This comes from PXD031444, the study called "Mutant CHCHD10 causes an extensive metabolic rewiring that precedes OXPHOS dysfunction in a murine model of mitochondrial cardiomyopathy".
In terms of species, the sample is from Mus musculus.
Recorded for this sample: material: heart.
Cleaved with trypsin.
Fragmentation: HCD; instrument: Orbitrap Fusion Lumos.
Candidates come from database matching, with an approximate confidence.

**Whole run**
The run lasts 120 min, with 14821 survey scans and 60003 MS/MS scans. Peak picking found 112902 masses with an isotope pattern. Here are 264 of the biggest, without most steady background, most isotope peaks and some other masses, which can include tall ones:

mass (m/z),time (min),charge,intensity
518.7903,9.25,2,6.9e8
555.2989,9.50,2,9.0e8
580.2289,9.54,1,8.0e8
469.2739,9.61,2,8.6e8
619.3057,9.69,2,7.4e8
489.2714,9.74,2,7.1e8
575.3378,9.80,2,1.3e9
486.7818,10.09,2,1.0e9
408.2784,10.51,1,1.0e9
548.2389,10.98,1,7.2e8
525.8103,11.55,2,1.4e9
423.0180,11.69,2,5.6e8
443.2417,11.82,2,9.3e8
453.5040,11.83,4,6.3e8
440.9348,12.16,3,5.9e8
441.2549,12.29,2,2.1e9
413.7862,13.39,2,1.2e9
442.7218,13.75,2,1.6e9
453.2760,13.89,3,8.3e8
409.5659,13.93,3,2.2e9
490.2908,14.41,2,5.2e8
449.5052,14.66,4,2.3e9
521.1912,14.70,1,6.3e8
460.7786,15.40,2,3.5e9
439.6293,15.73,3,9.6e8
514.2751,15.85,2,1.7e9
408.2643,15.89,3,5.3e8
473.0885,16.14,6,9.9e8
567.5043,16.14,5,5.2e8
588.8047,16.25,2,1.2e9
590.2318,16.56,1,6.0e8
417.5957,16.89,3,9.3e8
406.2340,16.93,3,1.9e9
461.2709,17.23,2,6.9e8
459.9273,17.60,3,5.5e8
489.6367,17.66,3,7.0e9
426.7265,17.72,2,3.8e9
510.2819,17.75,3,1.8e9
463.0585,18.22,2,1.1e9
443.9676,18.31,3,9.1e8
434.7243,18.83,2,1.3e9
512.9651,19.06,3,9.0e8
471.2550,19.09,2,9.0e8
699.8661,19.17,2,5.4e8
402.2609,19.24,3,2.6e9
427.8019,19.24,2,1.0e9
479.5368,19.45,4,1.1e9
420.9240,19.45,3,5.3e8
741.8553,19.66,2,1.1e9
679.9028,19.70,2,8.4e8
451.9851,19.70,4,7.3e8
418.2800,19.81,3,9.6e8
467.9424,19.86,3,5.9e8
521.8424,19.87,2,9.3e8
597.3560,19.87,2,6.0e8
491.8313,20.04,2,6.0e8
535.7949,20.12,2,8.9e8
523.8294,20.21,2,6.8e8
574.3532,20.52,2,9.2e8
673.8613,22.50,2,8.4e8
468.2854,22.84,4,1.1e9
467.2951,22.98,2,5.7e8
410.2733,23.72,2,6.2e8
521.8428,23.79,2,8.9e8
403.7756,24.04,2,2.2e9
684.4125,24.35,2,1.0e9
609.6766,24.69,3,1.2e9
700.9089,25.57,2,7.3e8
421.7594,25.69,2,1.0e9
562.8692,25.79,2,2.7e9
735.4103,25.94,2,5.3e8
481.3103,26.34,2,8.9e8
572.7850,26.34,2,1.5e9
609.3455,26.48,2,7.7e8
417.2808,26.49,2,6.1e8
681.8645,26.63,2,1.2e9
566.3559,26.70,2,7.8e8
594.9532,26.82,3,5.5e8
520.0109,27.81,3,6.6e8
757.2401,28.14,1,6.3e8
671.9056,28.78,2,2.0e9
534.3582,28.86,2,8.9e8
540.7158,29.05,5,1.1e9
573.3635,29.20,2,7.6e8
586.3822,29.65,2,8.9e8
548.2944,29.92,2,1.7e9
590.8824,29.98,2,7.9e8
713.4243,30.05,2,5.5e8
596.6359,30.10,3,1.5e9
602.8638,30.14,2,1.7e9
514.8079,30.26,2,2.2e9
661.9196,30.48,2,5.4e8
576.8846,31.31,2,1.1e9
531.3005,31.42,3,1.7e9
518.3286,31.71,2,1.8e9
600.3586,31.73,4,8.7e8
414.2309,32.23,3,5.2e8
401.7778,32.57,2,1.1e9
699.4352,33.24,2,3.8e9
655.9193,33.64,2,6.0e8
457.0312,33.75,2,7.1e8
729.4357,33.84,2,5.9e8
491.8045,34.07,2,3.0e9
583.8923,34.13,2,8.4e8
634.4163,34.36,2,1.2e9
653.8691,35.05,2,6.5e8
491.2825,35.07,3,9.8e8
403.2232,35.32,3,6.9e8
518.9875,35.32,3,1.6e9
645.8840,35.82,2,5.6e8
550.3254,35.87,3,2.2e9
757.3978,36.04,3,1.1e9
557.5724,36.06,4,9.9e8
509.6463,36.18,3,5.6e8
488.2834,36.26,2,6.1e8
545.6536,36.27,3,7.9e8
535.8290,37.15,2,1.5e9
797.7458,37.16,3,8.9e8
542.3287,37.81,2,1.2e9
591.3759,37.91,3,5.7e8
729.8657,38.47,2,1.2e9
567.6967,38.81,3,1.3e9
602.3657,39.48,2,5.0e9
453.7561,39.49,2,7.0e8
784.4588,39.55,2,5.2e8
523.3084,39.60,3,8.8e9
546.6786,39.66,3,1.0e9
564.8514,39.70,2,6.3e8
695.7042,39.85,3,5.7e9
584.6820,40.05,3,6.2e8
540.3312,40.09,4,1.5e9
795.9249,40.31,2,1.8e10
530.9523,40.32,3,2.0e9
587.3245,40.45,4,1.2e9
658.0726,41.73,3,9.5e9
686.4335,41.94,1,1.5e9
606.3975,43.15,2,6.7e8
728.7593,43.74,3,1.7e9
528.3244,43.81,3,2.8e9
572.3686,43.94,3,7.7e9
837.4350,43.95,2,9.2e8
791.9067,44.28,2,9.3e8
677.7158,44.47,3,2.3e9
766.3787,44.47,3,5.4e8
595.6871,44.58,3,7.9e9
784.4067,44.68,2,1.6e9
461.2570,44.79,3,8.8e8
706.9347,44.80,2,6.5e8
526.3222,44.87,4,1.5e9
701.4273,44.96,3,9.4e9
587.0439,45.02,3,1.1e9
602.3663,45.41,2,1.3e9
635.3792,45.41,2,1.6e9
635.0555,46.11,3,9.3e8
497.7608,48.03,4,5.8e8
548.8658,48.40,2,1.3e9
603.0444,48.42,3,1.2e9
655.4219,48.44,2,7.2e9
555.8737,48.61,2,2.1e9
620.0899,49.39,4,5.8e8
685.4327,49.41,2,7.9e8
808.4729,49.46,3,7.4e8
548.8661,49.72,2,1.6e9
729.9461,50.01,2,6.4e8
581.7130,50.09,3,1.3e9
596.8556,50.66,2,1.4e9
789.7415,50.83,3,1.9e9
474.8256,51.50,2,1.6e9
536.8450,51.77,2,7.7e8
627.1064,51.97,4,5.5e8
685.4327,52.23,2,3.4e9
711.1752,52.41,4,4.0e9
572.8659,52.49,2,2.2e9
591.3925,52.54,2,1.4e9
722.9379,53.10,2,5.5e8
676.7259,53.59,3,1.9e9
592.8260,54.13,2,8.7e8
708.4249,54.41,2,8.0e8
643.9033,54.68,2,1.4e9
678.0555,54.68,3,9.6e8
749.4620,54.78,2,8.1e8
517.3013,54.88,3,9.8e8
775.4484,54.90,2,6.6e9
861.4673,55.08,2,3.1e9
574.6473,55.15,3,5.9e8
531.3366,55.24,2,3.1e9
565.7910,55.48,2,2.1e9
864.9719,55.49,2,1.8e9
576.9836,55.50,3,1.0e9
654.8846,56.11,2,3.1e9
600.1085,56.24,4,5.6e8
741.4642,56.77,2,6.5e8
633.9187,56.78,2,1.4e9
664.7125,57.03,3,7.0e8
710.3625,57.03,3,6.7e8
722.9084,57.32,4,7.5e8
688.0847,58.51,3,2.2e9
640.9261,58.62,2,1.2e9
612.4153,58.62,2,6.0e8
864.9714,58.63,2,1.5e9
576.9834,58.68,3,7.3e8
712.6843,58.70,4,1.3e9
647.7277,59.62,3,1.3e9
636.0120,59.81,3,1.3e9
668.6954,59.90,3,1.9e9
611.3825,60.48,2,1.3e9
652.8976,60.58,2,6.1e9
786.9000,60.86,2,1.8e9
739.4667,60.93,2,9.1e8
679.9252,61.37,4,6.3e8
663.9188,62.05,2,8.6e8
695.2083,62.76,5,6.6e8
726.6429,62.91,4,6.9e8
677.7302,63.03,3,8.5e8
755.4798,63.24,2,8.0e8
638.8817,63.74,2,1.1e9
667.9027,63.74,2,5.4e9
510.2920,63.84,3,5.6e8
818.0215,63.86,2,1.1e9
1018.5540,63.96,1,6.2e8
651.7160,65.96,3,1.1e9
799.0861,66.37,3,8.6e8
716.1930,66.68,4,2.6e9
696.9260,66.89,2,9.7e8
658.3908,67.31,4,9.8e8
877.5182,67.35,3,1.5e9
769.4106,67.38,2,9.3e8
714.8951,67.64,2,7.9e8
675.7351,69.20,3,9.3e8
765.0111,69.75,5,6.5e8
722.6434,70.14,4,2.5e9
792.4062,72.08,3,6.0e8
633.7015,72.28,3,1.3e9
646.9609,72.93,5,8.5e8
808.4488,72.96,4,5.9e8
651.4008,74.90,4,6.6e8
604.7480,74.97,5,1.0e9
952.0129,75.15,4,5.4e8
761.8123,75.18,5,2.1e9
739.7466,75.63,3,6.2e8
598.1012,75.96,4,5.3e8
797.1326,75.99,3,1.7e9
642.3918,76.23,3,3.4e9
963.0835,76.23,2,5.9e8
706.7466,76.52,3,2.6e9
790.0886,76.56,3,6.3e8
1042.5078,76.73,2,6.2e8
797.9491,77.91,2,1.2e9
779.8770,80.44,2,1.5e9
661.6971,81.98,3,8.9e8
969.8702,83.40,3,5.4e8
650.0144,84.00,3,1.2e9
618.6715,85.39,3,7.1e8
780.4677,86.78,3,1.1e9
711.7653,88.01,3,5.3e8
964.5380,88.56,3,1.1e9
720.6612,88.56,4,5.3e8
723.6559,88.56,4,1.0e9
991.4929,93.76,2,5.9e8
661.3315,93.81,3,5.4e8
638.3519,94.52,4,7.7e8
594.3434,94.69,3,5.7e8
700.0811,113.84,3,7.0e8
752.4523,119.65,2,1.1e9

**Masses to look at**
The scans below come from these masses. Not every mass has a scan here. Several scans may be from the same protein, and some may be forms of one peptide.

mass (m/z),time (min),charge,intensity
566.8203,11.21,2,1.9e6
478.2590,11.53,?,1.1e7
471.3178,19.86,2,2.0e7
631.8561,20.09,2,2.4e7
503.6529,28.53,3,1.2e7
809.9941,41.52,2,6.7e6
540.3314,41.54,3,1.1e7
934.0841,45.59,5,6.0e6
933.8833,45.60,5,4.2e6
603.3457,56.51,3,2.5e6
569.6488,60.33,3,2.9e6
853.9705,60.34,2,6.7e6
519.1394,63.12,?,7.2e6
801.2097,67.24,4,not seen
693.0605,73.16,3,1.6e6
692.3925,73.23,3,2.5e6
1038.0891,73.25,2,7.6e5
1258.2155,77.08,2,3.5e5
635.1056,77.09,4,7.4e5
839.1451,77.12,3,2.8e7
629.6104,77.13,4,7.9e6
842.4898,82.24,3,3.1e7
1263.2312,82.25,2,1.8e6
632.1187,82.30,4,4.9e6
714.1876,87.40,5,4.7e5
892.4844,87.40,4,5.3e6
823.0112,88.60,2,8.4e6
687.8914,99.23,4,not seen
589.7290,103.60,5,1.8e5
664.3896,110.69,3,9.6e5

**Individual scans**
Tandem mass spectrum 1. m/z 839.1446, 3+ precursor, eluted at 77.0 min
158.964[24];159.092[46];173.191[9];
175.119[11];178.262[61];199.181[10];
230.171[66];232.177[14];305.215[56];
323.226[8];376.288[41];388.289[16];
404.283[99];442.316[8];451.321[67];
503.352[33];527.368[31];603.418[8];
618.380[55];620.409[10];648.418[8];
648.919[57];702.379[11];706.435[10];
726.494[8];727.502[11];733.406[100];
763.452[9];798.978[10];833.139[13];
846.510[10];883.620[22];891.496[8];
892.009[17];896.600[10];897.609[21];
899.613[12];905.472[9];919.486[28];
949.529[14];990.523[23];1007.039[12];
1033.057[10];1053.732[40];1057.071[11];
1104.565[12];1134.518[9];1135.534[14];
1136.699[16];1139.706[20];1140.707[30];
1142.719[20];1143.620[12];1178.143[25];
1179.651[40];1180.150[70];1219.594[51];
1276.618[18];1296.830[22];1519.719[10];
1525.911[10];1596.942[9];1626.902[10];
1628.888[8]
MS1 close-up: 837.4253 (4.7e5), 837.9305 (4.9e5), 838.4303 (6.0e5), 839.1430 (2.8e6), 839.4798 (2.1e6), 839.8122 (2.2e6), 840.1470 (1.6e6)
Interpreted peaks: y1 451.321; y2 883.620; y2++ 442.316; y4 1053.732; y4++ 527.368; y5++ 620.409; y6 1296.830; y6++ 648.919; y7++ 706.435; y8 1525.911; y8++ 763.452; y9 1596.942; y9++ 798.978; y10++ 892.009; y11++ 949.529; y12++ 1007.039; b1 404.283; b2 503.352; b3 618.380; b4 733.406; b5 919.486; b6 990.523; b7 1104.565; b8 1219.594; b9 1276.618; b11 1519.719; b13++ 1033.057; a1 376.288; a5 891.496; p-H2O+++ 833.139; int GLK(+304.21) 603.418; imm(W) 159.092; tag ion 305.215
What it could be:
  (+304.21)-VVDDWANDGWGLK(+304.21)K(+304.21) (0.99)

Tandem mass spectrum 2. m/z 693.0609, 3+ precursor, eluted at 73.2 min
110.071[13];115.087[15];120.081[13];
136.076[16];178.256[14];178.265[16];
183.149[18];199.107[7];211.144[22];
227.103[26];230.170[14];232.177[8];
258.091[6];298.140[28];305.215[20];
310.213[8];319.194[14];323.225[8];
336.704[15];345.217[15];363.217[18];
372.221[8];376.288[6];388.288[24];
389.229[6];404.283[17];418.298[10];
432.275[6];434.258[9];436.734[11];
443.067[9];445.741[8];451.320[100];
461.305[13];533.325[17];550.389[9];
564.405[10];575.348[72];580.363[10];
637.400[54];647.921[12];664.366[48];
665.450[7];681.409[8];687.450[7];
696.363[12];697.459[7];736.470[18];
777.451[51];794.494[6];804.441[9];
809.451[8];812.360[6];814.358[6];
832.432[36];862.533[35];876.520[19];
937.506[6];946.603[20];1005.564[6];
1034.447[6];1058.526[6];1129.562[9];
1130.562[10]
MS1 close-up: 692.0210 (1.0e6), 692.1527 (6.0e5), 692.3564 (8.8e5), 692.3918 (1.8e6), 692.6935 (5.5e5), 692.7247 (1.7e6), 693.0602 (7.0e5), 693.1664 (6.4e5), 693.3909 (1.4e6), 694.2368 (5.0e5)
Interpreted peaks: y1 451.320; y2 637.400; y3 736.470; y5 946.603; b1 404.283; b2 461.305; b3 575.348; b5 832.432; b7 1058.526; b8 1129.562; a1 376.288; a5 804.441; int PEA 298.140; int PLV 310.213; tag ion 305.215; b8 M+1 1130.562
What it could be:
  (+304.21)-VGNPC(+57.02)PEAPLVWK(+304.21) at M+2 (0.99)

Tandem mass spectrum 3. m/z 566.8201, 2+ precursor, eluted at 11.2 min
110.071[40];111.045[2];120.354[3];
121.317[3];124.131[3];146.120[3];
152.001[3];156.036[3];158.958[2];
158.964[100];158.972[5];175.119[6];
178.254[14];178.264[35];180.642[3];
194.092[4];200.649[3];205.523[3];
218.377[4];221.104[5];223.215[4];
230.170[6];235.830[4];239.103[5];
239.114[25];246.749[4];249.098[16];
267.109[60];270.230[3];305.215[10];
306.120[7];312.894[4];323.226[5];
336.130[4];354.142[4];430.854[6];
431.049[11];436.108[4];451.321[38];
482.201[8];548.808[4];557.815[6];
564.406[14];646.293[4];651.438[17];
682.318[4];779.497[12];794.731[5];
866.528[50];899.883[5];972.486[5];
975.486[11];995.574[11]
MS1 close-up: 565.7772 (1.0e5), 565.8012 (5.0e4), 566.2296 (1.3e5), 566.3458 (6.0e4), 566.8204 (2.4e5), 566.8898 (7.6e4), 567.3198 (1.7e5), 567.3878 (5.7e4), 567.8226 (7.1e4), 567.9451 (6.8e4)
Interpreted peaks: y1 451.321; y2 564.406; y3 651.438; y5 779.497; y6 866.528; y7 995.574; b2 267.109; b3 354.142; b5 482.201; b7 682.318; b2-H2O 249.098; b3-H2O 336.130; a2 239.114; p-H2O++ 557.815; imm(H) 110.071; tag ion 305.215
What it could be:
  HESGASIK(+304.21) (0.99)

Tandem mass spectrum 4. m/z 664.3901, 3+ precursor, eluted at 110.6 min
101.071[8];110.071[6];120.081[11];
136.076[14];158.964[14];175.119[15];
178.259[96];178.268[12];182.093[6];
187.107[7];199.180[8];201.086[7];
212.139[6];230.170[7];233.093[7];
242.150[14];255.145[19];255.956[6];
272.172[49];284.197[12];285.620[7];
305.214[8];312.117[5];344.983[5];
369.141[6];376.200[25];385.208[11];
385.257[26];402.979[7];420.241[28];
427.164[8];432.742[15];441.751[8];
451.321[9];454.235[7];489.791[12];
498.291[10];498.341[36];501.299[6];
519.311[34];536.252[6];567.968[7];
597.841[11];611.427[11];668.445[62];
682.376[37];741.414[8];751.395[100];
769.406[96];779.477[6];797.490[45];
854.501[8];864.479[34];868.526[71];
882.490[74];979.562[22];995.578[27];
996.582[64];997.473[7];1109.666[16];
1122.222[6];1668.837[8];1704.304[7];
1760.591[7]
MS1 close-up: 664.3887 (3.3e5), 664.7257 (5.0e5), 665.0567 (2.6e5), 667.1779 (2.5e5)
Interpreted peaks: y1 175.119; y2 272.172; y3 385.257; y4 498.341; y5 611.427; y6 668.445; y7 797.490; y8 868.526; y9 996.582; y10 1109.666; b1 420.241; b2 519.311; b3 682.376; b4 769.406; b5 882.490; b6 995.578; y2-NH3 255.145; y7-H2O 779.477; y9-NH3 979.562; y9-H2O++ 489.791; b2-H2O 501.299; b4-H2O 751.395; b5-H2O 864.479; a4 741.414; int AE 201.086; int LQ 242.150; int GIL 284.197; imm(Q) 101.071; imm(Y) 136.076; tag ion 305.214
What it could be:
  (+304.21)-DVYSILQAEGILLPR (0.99)

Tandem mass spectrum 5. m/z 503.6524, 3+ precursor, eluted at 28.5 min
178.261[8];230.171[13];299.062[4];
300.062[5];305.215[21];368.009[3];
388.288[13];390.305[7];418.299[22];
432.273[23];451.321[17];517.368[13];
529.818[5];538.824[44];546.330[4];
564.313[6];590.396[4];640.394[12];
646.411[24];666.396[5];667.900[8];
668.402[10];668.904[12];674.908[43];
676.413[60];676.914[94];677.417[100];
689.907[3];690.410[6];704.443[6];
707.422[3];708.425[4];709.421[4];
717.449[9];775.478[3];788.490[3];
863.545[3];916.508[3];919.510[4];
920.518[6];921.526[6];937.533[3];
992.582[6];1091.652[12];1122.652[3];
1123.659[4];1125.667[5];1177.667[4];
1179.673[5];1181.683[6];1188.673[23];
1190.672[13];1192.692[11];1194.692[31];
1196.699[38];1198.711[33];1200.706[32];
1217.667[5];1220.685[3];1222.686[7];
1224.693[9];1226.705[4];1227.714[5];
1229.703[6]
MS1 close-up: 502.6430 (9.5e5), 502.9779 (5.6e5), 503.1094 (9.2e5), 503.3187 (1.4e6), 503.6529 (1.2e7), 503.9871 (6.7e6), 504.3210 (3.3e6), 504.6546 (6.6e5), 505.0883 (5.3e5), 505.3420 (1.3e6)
Interpreted peaks: y1 451.321; y5 863.545; y5++ 432.273; y6 992.582; y7 1091.652; y7++ 546.330; b1 418.299; b2 517.368; b3 646.411; b4 717.449; b5 788.490; b7++ 529.818; y2-NH3 590.396; y3-NH3 704.443; y4-NH3 775.478; a1 390.305; tag ion 305.215
What it could be:
  (+304.21)-IVEAANRK(+304.21) (0.99)

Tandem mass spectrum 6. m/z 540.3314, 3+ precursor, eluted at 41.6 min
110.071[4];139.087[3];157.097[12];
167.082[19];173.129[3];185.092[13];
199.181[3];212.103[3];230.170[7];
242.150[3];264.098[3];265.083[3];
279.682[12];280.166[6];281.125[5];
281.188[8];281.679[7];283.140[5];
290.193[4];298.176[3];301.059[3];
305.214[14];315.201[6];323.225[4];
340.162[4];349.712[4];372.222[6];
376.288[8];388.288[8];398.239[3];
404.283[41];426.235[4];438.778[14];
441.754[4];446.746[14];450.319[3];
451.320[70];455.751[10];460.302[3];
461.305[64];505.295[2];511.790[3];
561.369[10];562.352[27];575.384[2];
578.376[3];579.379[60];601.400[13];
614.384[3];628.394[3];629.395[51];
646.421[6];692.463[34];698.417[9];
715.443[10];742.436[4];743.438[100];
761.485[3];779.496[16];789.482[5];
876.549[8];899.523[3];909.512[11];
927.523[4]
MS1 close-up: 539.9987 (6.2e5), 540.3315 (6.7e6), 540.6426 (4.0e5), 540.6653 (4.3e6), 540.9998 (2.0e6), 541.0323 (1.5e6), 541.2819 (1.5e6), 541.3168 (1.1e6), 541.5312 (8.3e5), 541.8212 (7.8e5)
Interpreted peaks: y1 451.320; y2 579.379; y2++ 290.193; y3 692.463; y4 779.496; y5 876.549; y5++ 438.778; b1 404.283; b2 461.305; b4 629.395; b5 743.438; b7 927.523; y2-H2O 561.369; y2-NH3 562.352; y2-NH3++ 281.679; y4-H2O 761.485; b7-H2O 909.512; a1 376.288; a4 601.400; a5 715.443; a7 899.523; int PS-CO 157.097; int PS-H2O 167.082; int PS 185.092; int NP 212.103; int LQ 242.150; int PSL-H2O 280.166; int PAN 283.140; int PSL 298.176; int GPAN 340.162; int PSLQ 426.235; tag ion 305.214
What it could be:
  (+304.21)-VGPANPSLQK(+304.21) (0.99)

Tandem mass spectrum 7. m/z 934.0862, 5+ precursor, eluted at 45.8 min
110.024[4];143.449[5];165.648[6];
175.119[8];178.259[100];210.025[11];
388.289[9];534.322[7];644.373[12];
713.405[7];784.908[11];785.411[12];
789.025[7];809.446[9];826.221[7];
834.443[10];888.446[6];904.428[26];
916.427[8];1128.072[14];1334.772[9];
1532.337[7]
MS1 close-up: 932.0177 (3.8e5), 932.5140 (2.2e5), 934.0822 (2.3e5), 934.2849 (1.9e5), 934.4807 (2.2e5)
Interpreted peaks: y1 175.119; y5 644.373; y7 888.446; y11++ 809.446; b4++ 534.322; b9++ 784.908; b10++ 834.443; b9++ M+1 785.411
What it could be:
  (+304.21)-QK(+304.21)SDAEEDGVTGSQDEEDSK(+304.21)PK(+304.21)AEEDEILNR at M+1 (0.60)

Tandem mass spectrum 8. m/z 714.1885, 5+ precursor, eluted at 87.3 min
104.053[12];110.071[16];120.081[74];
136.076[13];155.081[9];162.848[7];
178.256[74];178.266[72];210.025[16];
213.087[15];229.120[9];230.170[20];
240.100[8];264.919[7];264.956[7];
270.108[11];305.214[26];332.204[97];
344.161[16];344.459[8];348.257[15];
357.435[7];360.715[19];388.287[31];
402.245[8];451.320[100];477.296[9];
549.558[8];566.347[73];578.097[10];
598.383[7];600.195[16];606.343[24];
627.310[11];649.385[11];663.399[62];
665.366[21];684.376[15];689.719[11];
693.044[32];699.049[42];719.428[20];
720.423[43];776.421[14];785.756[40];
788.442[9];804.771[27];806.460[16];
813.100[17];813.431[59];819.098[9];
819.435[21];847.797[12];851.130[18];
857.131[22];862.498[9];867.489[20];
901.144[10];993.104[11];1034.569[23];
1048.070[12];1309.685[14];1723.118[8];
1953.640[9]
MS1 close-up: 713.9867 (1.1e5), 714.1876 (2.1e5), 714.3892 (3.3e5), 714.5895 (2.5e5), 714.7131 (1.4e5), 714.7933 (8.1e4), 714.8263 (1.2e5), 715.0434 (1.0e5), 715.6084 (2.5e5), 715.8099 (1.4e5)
Interpreted peaks: y1 451.320; y2 566.347; y3 663.399; y3++ 332.204; y4 720.423; y4++ 360.715; y5 867.489; b2 477.296; b3 606.343; b4 719.428; b5 806.460; b7 1034.569; b9 1309.685; b12+++ 665.366; b13++ 1048.070; b13+++ 699.049; b15+++ 785.756; b16+++ 819.435; b17+++ 857.131; b5-H2O 788.442; int GP 155.081; int PD 213.087; int LD 229.120; int GPD 270.108; int DK(+304.21)T 649.385; imm(M) 104.053; imm(H) 110.071; imm(F) 120.081; imm(Y) 136.076; tag ion 305.214
What it could be:
  (+304.21)-TAELSLDQFHDK(+304.21)TPYTIMFGPDK(+304.21) (0.99)

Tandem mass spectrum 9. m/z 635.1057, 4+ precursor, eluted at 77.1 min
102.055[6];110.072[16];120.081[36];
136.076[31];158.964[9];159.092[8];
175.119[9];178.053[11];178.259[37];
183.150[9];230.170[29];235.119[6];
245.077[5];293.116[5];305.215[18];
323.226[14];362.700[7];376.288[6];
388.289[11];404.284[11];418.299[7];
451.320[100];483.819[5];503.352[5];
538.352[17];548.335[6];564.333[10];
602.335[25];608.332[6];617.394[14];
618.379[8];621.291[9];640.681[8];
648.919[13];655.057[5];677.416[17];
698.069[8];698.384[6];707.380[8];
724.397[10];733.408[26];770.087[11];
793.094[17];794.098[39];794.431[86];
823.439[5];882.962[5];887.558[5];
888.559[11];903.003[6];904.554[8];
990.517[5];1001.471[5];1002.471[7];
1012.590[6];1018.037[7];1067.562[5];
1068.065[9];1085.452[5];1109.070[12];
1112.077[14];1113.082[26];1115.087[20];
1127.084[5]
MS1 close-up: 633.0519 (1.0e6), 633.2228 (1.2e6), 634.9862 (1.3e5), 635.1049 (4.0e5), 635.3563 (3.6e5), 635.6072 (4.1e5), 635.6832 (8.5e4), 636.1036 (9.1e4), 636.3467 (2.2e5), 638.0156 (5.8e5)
Relative to scan 1, this peptide measures about 21.98 Da heavier. Recurring here: scan 1's b1, b2, b3, b4, b6, y1 and y6++. Moved by the same mass, divided by the ion's charge: that scan's y10++ to 903.003, y12++ to 1018.037.
Interpreted peaks: y1 451.320; y6++ 648.919; y10++ 903.003; y10+++ 602.335; y11+++ 640.681; y12++ 1018.037; y13++ 1067.562; b1 404.284; b2 503.352; b3 618.379; b4 733.408; b6 990.517; a1 376.288; imm(W) 159.092; tag ion 305.215; y13++ M+1 1068.065
What it could be:
  (+304.21)-VVDDWANDGWGLK(+304.21)K(+304.21) and a sodium ion in place of a proton (+21.982 Da), position not fixed by the fragments (0.90)

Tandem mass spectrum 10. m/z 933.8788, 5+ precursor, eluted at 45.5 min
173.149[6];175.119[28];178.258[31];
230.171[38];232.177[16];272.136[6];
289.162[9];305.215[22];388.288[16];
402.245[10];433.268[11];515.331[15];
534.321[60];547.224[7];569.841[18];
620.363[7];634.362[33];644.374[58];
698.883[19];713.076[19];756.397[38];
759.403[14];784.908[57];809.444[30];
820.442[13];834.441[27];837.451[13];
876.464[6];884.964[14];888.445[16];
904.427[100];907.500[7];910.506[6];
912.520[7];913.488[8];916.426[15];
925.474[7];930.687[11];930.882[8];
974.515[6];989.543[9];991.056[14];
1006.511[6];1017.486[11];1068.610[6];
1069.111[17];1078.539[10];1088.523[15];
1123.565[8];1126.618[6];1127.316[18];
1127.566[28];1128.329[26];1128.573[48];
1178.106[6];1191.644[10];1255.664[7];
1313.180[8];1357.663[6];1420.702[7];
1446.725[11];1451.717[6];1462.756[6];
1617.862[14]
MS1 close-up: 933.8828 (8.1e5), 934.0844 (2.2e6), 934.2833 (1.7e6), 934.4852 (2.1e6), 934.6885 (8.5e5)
Interpreted peaks: y1 175.119; y2 289.162; y3 402.245; y4 515.331; y5 644.374; y6 759.403; y7 888.445; y8 1017.486; y9 1088.523; y11++ 809.444; y13++ 1069.111; y13+++ 713.076; y14++ 1126.618; y16++ 1255.664; y16+++ 837.451; y17++ 1313.180; b4++ 534.321; b5++ 569.841; b6++ 634.362; b7++ 698.883; b8++ 756.397; b9++ 784.908; b10++ 834.441; b11++ 884.964; b15++ 1078.539; y2-NH3 272.136; int PK(+304.21)AEED 974.515; tag ion 305.215
What it could be:
  (+304.21)-QK(+304.21)SDAEEDGVTGSQDEEDSK(+304.21)PK(+304.21)AEEDEILNR (0.99)

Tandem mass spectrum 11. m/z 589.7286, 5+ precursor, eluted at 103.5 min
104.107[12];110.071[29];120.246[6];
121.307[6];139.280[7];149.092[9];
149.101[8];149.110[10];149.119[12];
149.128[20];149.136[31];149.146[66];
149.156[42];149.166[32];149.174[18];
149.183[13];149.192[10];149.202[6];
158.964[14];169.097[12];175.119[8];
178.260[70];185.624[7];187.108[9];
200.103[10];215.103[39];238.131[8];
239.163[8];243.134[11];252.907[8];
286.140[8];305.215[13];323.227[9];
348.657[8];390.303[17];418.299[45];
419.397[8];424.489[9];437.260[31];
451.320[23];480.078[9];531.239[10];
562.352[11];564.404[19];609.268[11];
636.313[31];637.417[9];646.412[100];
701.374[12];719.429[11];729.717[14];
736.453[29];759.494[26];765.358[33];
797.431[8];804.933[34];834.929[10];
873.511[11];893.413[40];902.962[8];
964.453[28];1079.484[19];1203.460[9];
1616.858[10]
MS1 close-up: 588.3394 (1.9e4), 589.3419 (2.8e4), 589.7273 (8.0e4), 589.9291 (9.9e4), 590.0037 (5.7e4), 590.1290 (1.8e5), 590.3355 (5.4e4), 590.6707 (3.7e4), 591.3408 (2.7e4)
Interpreted peaks: y1 451.320; y2 564.404; y4 736.453; y5 873.511; y5++ 437.260; y9++ 701.374; b1 418.299; b3 646.412; b4 759.494; y4-NH3 719.429; a1 390.303; int GDI 286.140; imm(H) 110.071; tag ion 305.215
What it could be:
  (+304.21)-ILDILEYIHEHEYVHGDIK(+304.21) (0.90)

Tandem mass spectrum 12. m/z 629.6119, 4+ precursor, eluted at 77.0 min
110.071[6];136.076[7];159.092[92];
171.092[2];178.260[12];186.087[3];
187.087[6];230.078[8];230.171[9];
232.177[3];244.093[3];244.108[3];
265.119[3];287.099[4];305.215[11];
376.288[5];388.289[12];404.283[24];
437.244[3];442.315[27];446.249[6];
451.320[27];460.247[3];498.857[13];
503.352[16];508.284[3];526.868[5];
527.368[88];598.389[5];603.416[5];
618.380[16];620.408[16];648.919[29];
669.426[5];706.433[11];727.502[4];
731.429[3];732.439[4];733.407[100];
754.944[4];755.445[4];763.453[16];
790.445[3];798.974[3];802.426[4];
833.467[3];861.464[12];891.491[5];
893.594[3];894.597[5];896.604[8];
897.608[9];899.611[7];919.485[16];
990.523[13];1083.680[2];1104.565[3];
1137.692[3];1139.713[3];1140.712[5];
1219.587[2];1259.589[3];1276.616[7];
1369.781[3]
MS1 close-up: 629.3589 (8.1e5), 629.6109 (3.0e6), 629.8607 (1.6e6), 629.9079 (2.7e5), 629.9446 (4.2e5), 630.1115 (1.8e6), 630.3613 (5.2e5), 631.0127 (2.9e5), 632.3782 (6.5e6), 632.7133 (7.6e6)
The same neutral mass as scan 1, in a different charge state and at about the same time. Shared peaks include scan 1's y1, y2++, y4++, y5++, y6++, y7++, y8++ and y9++.
Interpreted peaks: y1 451.320; y2++ 442.315; y3++ 498.857; y4++ 527.368; y5++ 620.408; y6++ 648.919; y7++ 706.433; y8++ 763.453; y9++ 798.974; b1 404.283; b2 503.352; b3 618.380; b4 733.407; b5 919.485; b6 990.523; b7 1104.565; b8 1219.587; b9 1276.616; y8-NH3++ 754.944; b9-NH3 1259.589; a1 376.288; a5 891.491; int AN 186.087; int ND 230.078; int GW 244.108; int NDG 287.099; int GLK(+304.21) 603.416; imm(W) 159.092; tag ion 305.215; y8-NH3++ M+1 755.445
What it could be:
  (+304.21)-VVDDWANDGWGLK(+304.21)K(+304.21) (0.99)

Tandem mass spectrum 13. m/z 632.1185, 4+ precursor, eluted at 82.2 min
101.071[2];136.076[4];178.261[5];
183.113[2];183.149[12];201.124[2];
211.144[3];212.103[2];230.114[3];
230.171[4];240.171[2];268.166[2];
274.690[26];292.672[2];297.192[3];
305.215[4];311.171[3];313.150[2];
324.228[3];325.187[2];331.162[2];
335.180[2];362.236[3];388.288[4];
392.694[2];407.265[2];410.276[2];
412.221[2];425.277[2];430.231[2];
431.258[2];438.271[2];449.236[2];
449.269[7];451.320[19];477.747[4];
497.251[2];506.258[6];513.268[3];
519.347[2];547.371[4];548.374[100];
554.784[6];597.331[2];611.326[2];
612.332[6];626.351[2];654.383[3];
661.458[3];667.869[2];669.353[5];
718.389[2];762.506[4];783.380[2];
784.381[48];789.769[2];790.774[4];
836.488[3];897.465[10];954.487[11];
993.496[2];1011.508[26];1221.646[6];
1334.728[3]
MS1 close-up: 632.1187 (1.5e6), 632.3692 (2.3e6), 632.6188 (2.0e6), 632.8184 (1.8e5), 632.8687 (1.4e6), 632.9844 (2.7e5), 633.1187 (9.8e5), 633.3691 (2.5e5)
Interpreted peaks: y1 451.320; y2 548.374; y2++ 274.690; y3 661.458; y4 762.506; b1 362.236; b2 449.269; b3 612.332; b4 669.353; b5 784.381; b6 897.465; b7 954.487; b8 1011.508; b10 1221.646; b11 1334.728; b2-H2O 431.258; b8-H2O 993.496; int VT-H2O 183.113; int PI-CO 183.149; int VT 201.124; int PI 211.144; int GGP 212.103; int TQ 230.114; int GPI 268.166; int TTQ-H2O 313.150; int PII 324.228; int LGGP 325.187; int TTQ 331.162; int PIIT 425.277; int TTQV 430.231; int PIITTQ 654.383; imm(Q) 101.071; imm(Y) 136.076; tag ion 305.215
What it could be:
  (+304.21)-GSYGDLGGPIITTQVTIPK(+304.21) (0.99)

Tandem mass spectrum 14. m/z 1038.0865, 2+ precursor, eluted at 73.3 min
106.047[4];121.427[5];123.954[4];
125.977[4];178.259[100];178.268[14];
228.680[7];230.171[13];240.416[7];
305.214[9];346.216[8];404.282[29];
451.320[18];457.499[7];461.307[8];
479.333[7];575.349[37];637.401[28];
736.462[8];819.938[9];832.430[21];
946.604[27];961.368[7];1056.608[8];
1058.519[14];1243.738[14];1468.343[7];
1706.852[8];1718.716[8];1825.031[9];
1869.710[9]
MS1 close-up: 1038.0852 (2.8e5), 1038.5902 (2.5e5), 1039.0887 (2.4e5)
Interpreted peaks: y1 451.320; y2 637.401; y3 736.462; y5 946.604; y8 1243.738; b1 404.282; b2 461.307; b3 575.349; b5 832.430; b7 1058.519; tag ion 305.214
What it could be:
  (+304.21)-VGNPC(+57.02)PEAPLVWK(+304.21) (0.99)

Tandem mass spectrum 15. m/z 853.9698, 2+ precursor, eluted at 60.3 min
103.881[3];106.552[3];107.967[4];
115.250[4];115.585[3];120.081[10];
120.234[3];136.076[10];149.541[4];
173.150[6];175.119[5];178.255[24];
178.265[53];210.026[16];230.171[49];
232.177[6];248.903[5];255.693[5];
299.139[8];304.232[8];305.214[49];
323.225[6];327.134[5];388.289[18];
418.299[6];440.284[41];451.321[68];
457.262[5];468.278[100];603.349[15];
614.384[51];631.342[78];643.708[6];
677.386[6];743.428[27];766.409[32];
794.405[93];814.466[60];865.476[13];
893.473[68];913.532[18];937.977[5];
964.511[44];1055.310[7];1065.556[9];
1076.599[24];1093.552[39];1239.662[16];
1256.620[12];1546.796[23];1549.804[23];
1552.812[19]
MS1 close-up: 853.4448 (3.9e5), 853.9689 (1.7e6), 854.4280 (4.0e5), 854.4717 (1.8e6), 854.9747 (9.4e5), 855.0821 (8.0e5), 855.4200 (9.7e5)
Interpreted peaks: y1 451.321; y2 614.384; y3 743.428; y4 814.466; y5 913.532; y6 1076.599; y7 1239.662; b1 468.278; b2 631.342; b3 794.405; b4 893.473; b5 964.511; b6 1093.552; b7 1256.620; a1 440.284; a2 603.349; a3 766.409; a4 865.476; a6 1065.556; int YY-CO 299.139; int YY 327.134; imm(Y) 136.076; tag ion 305.214
What it could be:
  (+304.21)-YYYVAEYK(+304.21) (0.99)

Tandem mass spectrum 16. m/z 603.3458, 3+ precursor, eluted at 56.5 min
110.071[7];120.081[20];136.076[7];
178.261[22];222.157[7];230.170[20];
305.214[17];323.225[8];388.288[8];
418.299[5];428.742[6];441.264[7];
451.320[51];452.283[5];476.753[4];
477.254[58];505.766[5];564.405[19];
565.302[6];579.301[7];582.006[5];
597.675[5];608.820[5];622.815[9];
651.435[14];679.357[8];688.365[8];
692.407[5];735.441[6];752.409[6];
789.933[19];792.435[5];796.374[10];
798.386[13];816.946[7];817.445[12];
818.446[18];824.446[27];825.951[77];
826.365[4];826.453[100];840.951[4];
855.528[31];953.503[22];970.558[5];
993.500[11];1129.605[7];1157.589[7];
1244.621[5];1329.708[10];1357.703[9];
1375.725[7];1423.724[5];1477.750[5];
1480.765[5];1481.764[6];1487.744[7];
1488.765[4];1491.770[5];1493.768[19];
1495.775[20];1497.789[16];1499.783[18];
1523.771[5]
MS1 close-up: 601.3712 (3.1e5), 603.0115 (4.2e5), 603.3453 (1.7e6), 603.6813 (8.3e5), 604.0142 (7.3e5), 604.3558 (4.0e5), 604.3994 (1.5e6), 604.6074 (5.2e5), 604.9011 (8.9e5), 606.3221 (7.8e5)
Interpreted peaks: y1 451.320; y2 564.405; y3 651.435; y5 855.528; y6 970.558; b1 452.283; b5 953.503; b5++ 477.254; b6++ 505.766; b7 1157.589; b7++ 579.301; b8 1244.621; b8++ 622.815; b9 1357.703; b9++ 679.357; b3-NH3 692.407; b6-NH3 993.500; a9 1329.708; p-NH3+++ 597.675; imm(F) 120.081; tag ion 305.214
What it could be:
  (+304.21)-FRTEDGFSLK(+304.21) (0.99)

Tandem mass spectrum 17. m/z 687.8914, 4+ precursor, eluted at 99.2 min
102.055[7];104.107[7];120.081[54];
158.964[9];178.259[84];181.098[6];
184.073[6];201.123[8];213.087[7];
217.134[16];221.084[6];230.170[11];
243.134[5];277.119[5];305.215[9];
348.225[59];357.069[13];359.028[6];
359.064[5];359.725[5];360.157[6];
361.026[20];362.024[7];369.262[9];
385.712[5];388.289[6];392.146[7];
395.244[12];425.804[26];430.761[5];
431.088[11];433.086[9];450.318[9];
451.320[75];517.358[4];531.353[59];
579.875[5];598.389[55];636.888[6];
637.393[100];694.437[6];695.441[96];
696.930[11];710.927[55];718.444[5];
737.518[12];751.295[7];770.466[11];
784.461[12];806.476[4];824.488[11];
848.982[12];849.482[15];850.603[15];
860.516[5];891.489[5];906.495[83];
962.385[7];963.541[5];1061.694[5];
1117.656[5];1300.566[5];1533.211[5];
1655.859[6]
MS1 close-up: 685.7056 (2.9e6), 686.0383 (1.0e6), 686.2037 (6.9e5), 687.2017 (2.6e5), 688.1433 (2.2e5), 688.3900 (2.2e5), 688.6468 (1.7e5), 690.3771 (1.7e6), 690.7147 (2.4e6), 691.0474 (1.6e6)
Interpreted peaks: y1 451.320; y2 598.389; y3 695.441; y3++ 348.225; y4 824.488; b1 737.518; b1++ 369.262; b2 850.603; b2++ 425.804; b4 1061.694; b4++ 531.353; b5++ 579.875; b6++ 637.393; b7++ 710.927; b8++ 784.461; b9++ 848.982; b10++ 906.495; y4-H2O 806.476; int PD 213.087; int LE 243.134; int FE 277.119; int PDF 360.157; int FED 392.146; int PDFFED 751.295; imm(E) 102.055; imm(F) 120.081; tag ion 305.215; b9++ M+1 849.482
What it could be:
  (+304.21)-K(+304.21)IPNPDFFEDLEPFK(+304.21) (0.99)

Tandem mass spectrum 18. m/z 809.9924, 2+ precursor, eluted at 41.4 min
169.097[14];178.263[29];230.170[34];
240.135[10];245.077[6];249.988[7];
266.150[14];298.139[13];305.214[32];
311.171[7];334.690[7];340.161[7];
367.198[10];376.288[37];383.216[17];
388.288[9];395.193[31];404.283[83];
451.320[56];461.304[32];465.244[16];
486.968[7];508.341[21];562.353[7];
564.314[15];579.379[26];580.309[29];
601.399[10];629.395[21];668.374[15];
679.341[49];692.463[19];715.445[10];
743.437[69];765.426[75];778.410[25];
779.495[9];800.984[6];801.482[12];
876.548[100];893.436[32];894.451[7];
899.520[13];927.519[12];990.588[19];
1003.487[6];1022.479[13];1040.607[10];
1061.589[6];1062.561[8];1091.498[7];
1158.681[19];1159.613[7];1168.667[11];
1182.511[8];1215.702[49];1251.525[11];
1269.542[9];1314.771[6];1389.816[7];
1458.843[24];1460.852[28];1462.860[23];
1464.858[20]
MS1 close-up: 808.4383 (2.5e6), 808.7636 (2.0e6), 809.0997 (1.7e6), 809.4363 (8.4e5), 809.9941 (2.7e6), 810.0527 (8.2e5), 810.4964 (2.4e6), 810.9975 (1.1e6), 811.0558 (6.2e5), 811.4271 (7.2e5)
Same neutral mass as scan 6, in a different charge state and at about the same time. Shared peaks include scan 6's b4, b5, b7, y1, y2, y3, y4 and y5.
Interpreted peaks: y1 451.320; y2 579.379; y3 692.463; y4 779.495; y5 876.548; y6 990.588; y8 1158.681; y9 1215.702; b1 404.283; b2 461.304; b4 629.395; b5 743.437; b7 927.519; b8 1040.607; b9 1168.667; y2-NH3 562.353; a1 376.288; a4 601.399; a5 715.445; p-H2O++ 800.984; p-NH3++ 801.482; int PA 169.097; int GPAN 340.161; int PANPSL 580.309; tag ion 305.214
What it could be:
  (+304.21)-VGPANPSLQK(+304.21) (0.99)

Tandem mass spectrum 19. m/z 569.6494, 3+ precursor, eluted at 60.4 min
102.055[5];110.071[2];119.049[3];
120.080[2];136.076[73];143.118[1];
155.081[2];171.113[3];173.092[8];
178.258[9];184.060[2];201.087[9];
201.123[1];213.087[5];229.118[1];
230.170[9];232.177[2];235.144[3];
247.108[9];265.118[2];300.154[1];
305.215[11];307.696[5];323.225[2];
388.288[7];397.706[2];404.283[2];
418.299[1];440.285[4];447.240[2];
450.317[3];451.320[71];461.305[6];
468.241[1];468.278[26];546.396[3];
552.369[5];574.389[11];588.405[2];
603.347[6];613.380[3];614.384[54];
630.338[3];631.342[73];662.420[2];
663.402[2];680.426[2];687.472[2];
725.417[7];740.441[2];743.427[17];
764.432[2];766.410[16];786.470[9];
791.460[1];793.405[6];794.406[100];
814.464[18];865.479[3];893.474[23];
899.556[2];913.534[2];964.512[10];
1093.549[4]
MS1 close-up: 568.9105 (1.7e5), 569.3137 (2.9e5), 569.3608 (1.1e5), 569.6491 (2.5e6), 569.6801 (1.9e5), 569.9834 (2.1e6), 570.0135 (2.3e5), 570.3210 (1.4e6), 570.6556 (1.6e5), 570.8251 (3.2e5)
The same neutral mass as scan 15, at another charge and at about the same time. Shared peaks include that scan's b4, b5, b6, y1, y2, y3, y4 and y5.
Interpreted peaks: y1 451.320; y2 614.384; y2++ 307.696; y3 743.427; y4 814.464; y5 913.534; b1 468.278; b2 631.342; b3 794.406; b4 893.474; b5 964.512; b6 1093.549; y3-H2O 725.417; a1 440.285; a2 603.347; a3 766.410; a4 865.479; int VA-CO 143.118; int VA 171.113; int AE-CO 173.092; int AE 201.087; int VAE 300.154; imm(E) 102.055; imm(Y) 136.076; tag ion 305.215
What it could be:
  (+304.21)-YYYVAEYK(+304.21) (0.99)

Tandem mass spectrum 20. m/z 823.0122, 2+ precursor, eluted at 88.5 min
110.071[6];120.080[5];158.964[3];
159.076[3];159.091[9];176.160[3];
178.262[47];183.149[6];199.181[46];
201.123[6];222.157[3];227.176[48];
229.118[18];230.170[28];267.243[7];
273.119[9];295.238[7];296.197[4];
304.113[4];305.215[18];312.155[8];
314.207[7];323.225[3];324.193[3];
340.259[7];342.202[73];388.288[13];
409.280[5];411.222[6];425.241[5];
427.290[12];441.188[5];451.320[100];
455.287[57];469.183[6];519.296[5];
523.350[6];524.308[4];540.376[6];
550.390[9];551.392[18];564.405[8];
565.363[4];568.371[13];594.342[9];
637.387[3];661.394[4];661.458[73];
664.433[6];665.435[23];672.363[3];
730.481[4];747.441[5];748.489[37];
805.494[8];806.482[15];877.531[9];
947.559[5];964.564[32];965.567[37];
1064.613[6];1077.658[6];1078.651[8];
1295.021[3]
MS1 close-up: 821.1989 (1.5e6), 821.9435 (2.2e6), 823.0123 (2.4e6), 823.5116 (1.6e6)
Interpreted peaks: y1 451.320; y2 564.405; y3 661.458; y4 748.489; y5 877.531; y6 964.564; y7 1077.658; b2 227.176; b3 340.259; b4 455.287; b5 568.371; y4-H2O 730.481; a2 199.181; a4 427.290; a5 540.376; int IS 201.123; int LD 229.118; int LIS-H2O 296.197; int SES 304.113; int LIS 314.207; int ILD 342.202; tag ion 305.215; y6 M+1 965.567
What it could be:
  IILDLISESPIK(+304.21) (0.99)

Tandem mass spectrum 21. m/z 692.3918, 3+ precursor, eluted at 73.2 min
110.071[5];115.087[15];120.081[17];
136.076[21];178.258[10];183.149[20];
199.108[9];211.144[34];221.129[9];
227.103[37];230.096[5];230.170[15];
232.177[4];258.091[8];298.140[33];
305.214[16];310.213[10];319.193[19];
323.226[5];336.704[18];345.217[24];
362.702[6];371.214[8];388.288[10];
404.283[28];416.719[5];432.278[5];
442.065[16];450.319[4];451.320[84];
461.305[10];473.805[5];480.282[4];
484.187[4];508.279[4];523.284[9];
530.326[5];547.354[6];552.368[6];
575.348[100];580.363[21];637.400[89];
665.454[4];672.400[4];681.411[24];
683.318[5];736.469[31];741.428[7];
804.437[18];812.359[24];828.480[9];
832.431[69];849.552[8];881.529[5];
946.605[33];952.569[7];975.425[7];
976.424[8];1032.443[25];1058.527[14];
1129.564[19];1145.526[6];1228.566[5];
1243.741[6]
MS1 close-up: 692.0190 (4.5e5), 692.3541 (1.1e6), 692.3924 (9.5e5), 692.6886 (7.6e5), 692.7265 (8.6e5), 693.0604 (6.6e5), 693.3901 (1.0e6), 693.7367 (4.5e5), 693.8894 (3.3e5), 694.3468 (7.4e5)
The same neutral mass as scan 14, in a different charge state and at about the same time. Shared peaks include that scan's b3, b5, b7, y1, y2, y3, y5 and y8.
Interpreted peaks: y1 451.320; y2 637.400; y3 736.469; y4 849.552; y5 946.605; y5++ 473.805; y8 1243.741; b1 404.283; b2 461.305; b3 575.348; b4 672.400; b5 832.431; b7 1058.527; b8 1129.564; a3 547.354; a5 804.437; int PL-CO 183.149; int PE-CO 199.108; int PL 211.144; int PE 227.103; int PC(+57.02)-CO 230.096; int PC(+57.02) 258.091; int PEA 298.140; int PLV 310.213; int PC(+57.02)PE 484.187; int PEAPL 508.279; tag ion 305.214
What it could be:
  (+304.21)-VGNPC(+57.02)PEAPLVWK(+304.21) (0.99)

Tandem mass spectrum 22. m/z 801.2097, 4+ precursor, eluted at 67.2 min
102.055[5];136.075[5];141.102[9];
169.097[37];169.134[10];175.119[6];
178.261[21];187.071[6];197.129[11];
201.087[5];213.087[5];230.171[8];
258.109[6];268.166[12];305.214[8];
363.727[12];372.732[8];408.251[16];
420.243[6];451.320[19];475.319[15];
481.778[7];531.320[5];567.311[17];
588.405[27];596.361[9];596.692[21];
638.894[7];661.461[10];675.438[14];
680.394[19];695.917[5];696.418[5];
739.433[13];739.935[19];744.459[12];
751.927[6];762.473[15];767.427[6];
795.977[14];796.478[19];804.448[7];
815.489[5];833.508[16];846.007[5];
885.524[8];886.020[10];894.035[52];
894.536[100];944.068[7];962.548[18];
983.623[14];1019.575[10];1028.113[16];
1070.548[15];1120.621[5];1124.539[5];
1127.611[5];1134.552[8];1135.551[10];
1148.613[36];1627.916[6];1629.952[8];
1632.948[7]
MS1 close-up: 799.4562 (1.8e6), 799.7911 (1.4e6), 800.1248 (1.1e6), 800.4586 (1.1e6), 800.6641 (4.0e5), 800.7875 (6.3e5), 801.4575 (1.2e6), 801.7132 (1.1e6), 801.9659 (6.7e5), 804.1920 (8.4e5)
Interpreted peaks: y1 451.320; y3 661.461; y6 983.623; y8++ 638.894; y9++ 695.917; y10++ 739.433; y11++ 795.977; y13++ 894.035; y13+++ 596.361; b2 475.319; b3 588.405; b4 675.438; b5 762.473; b6 833.508; b7 962.548; b8 1019.575; b9 1148.613; y13-NH3++ 885.524; b5-H2O 744.459; b6-H2O 815.489; a9 1120.621; int AEG 258.109; int PAV 268.166; imm(E) 102.055; tag ion 305.214; y9++ M+1 696.418; y10++ M+1 739.935; y11++ M+1 796.478; y13-NH3++ M+1 886.020; y13++ M+1 894.536
What it could be:
  (+304.21)-GLLSSAEGEPAVPVLSNHRPPQPLK(+304.21) (0.99)

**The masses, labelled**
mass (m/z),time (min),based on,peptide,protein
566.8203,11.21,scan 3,HESGASIK(+304.21),Hnrnpk
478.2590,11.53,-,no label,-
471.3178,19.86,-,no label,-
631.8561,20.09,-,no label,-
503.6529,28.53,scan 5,(+304.21)-IVEAANRK(+304.21),Ndufaf2
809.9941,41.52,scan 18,(+304.21)-VGPANPSLQK(+304.21),Ca1
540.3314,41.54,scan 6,(+304.21)-VGPANPSLQK(+304.21),Ca1
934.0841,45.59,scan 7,(+304.21)-QK(+304.21)SDAEEDGVTGSQDEEDSK(+304.21)PK(+304.21)AEEDEILNR at M+1 (uncertain),"Canx, if the peptide is right"
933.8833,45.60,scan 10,(+304.21)-QK(+304.21)SDAEEDGVTGSQDEEDSK(+304.21)PK(+304.21)AEEDEILNR,Canx
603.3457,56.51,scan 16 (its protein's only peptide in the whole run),(+304.21)-FRTEDGFSLK(+304.21),Serpinc1 (rests on one peptide)
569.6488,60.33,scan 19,(+304.21)-YYYVAEYK(+304.21),Ndufaf2
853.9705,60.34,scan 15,(+304.21)-YYYVAEYK(+304.21),Ndufaf2
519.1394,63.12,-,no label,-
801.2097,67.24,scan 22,(+304.21)-GLLSSAEGEPAVPVLSNHRPPQPLK(+304.21),Ca1
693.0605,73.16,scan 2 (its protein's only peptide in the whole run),(+304.21)-VGNPC(+57.02)PEAPLVWK(+304.21) at M+2,Prob1 (rests on one peptide)
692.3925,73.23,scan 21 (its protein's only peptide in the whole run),(+304.21)-VGNPC(+57.02)PEAPLVWK(+304.21),Prob1 (rests on one peptide)
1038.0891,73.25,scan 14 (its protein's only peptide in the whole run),(+304.21)-VGNPC(+57.02)PEAPLVWK(+304.21),Prob1 (rests on one peptide)
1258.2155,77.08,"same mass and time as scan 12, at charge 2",(+304.21)-VVDDWANDGWGLK(+304.21)K(+304.21),Canx
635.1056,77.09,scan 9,(+304.21)-VVDDWANDGWGLK(+304.21)K(+304.21) + a sodium ion in place of a proton (+21.982 Da) (site open),Canx
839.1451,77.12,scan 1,(+304.21)-VVDDWANDGWGLK(+304.21)K(+304.21),Canx
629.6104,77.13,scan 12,(+304.21)-VVDDWANDGWGLK(+304.21)K(+304.21),Canx
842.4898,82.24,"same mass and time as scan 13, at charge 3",(+304.21)-GSYGDLGGPIITTQVTIPK(+304.21),Hnrnpk
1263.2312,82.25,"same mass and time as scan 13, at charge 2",(+304.21)-GSYGDLGGPIITTQVTIPK(+304.21),Hnrnpk
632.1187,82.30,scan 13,(+304.21)-GSYGDLGGPIITTQVTIPK(+304.21),Hnrnpk
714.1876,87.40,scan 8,(+304.21)-TAELSLDQFHDK(+304.21)TPYTIMFGPDK(+304.21),Canx
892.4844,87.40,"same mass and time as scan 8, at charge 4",(+304.21)-TAELSLDQFHDK(+304.21)TPYTIMFGPDK(+304.21),Canx
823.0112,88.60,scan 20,IILDLISESPIK(+304.21),Hnrnpk
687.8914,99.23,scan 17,(+304.21)-K(+304.21)IPNPDFFEDLEPFK(+304.21),Canx
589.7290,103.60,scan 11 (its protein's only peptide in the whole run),(+304.21)-ILDILEYIHEHEYVHGDIK(+304.21),Vrk1 (rests on one peptide)
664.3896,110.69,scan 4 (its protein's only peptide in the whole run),(+304.21)-DVYSILQAEGILLPR,Ppip5k2 (rests on one peptide)

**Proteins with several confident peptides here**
- Scans 1, 8, 9, 10, 12 and 17: 4 peptides of Calnexin (Canx, P35564). These scans cover residues 172-194, 402-416, 447-460 and 551-581 of its 591 residues. Scan 7 may belong here too.
- Scans 3, 13 and 20: 3 peptides of Heterogeneous nuclear ribonucleoprotein K (Hnrnpk, P61979). These scans cover residues 208-219, 378-396 and 415-422 of its 463 residues.
- Scans 5, 15 and 19: 2 peptides of NADH dehydrogenase [ubiquinone] 1 alpha subcomplex assembly factor 2 (Ndufaf2, Q59J78). These scans cover residues 32-39 and 51-58 of its 168 residues.
- Scans 6, 18 and 22: 2 peptides of Carbonic anhydrase 1 (Ca1, P13634). These scans cover residues 151-160 and 229-253 of its 261 residues.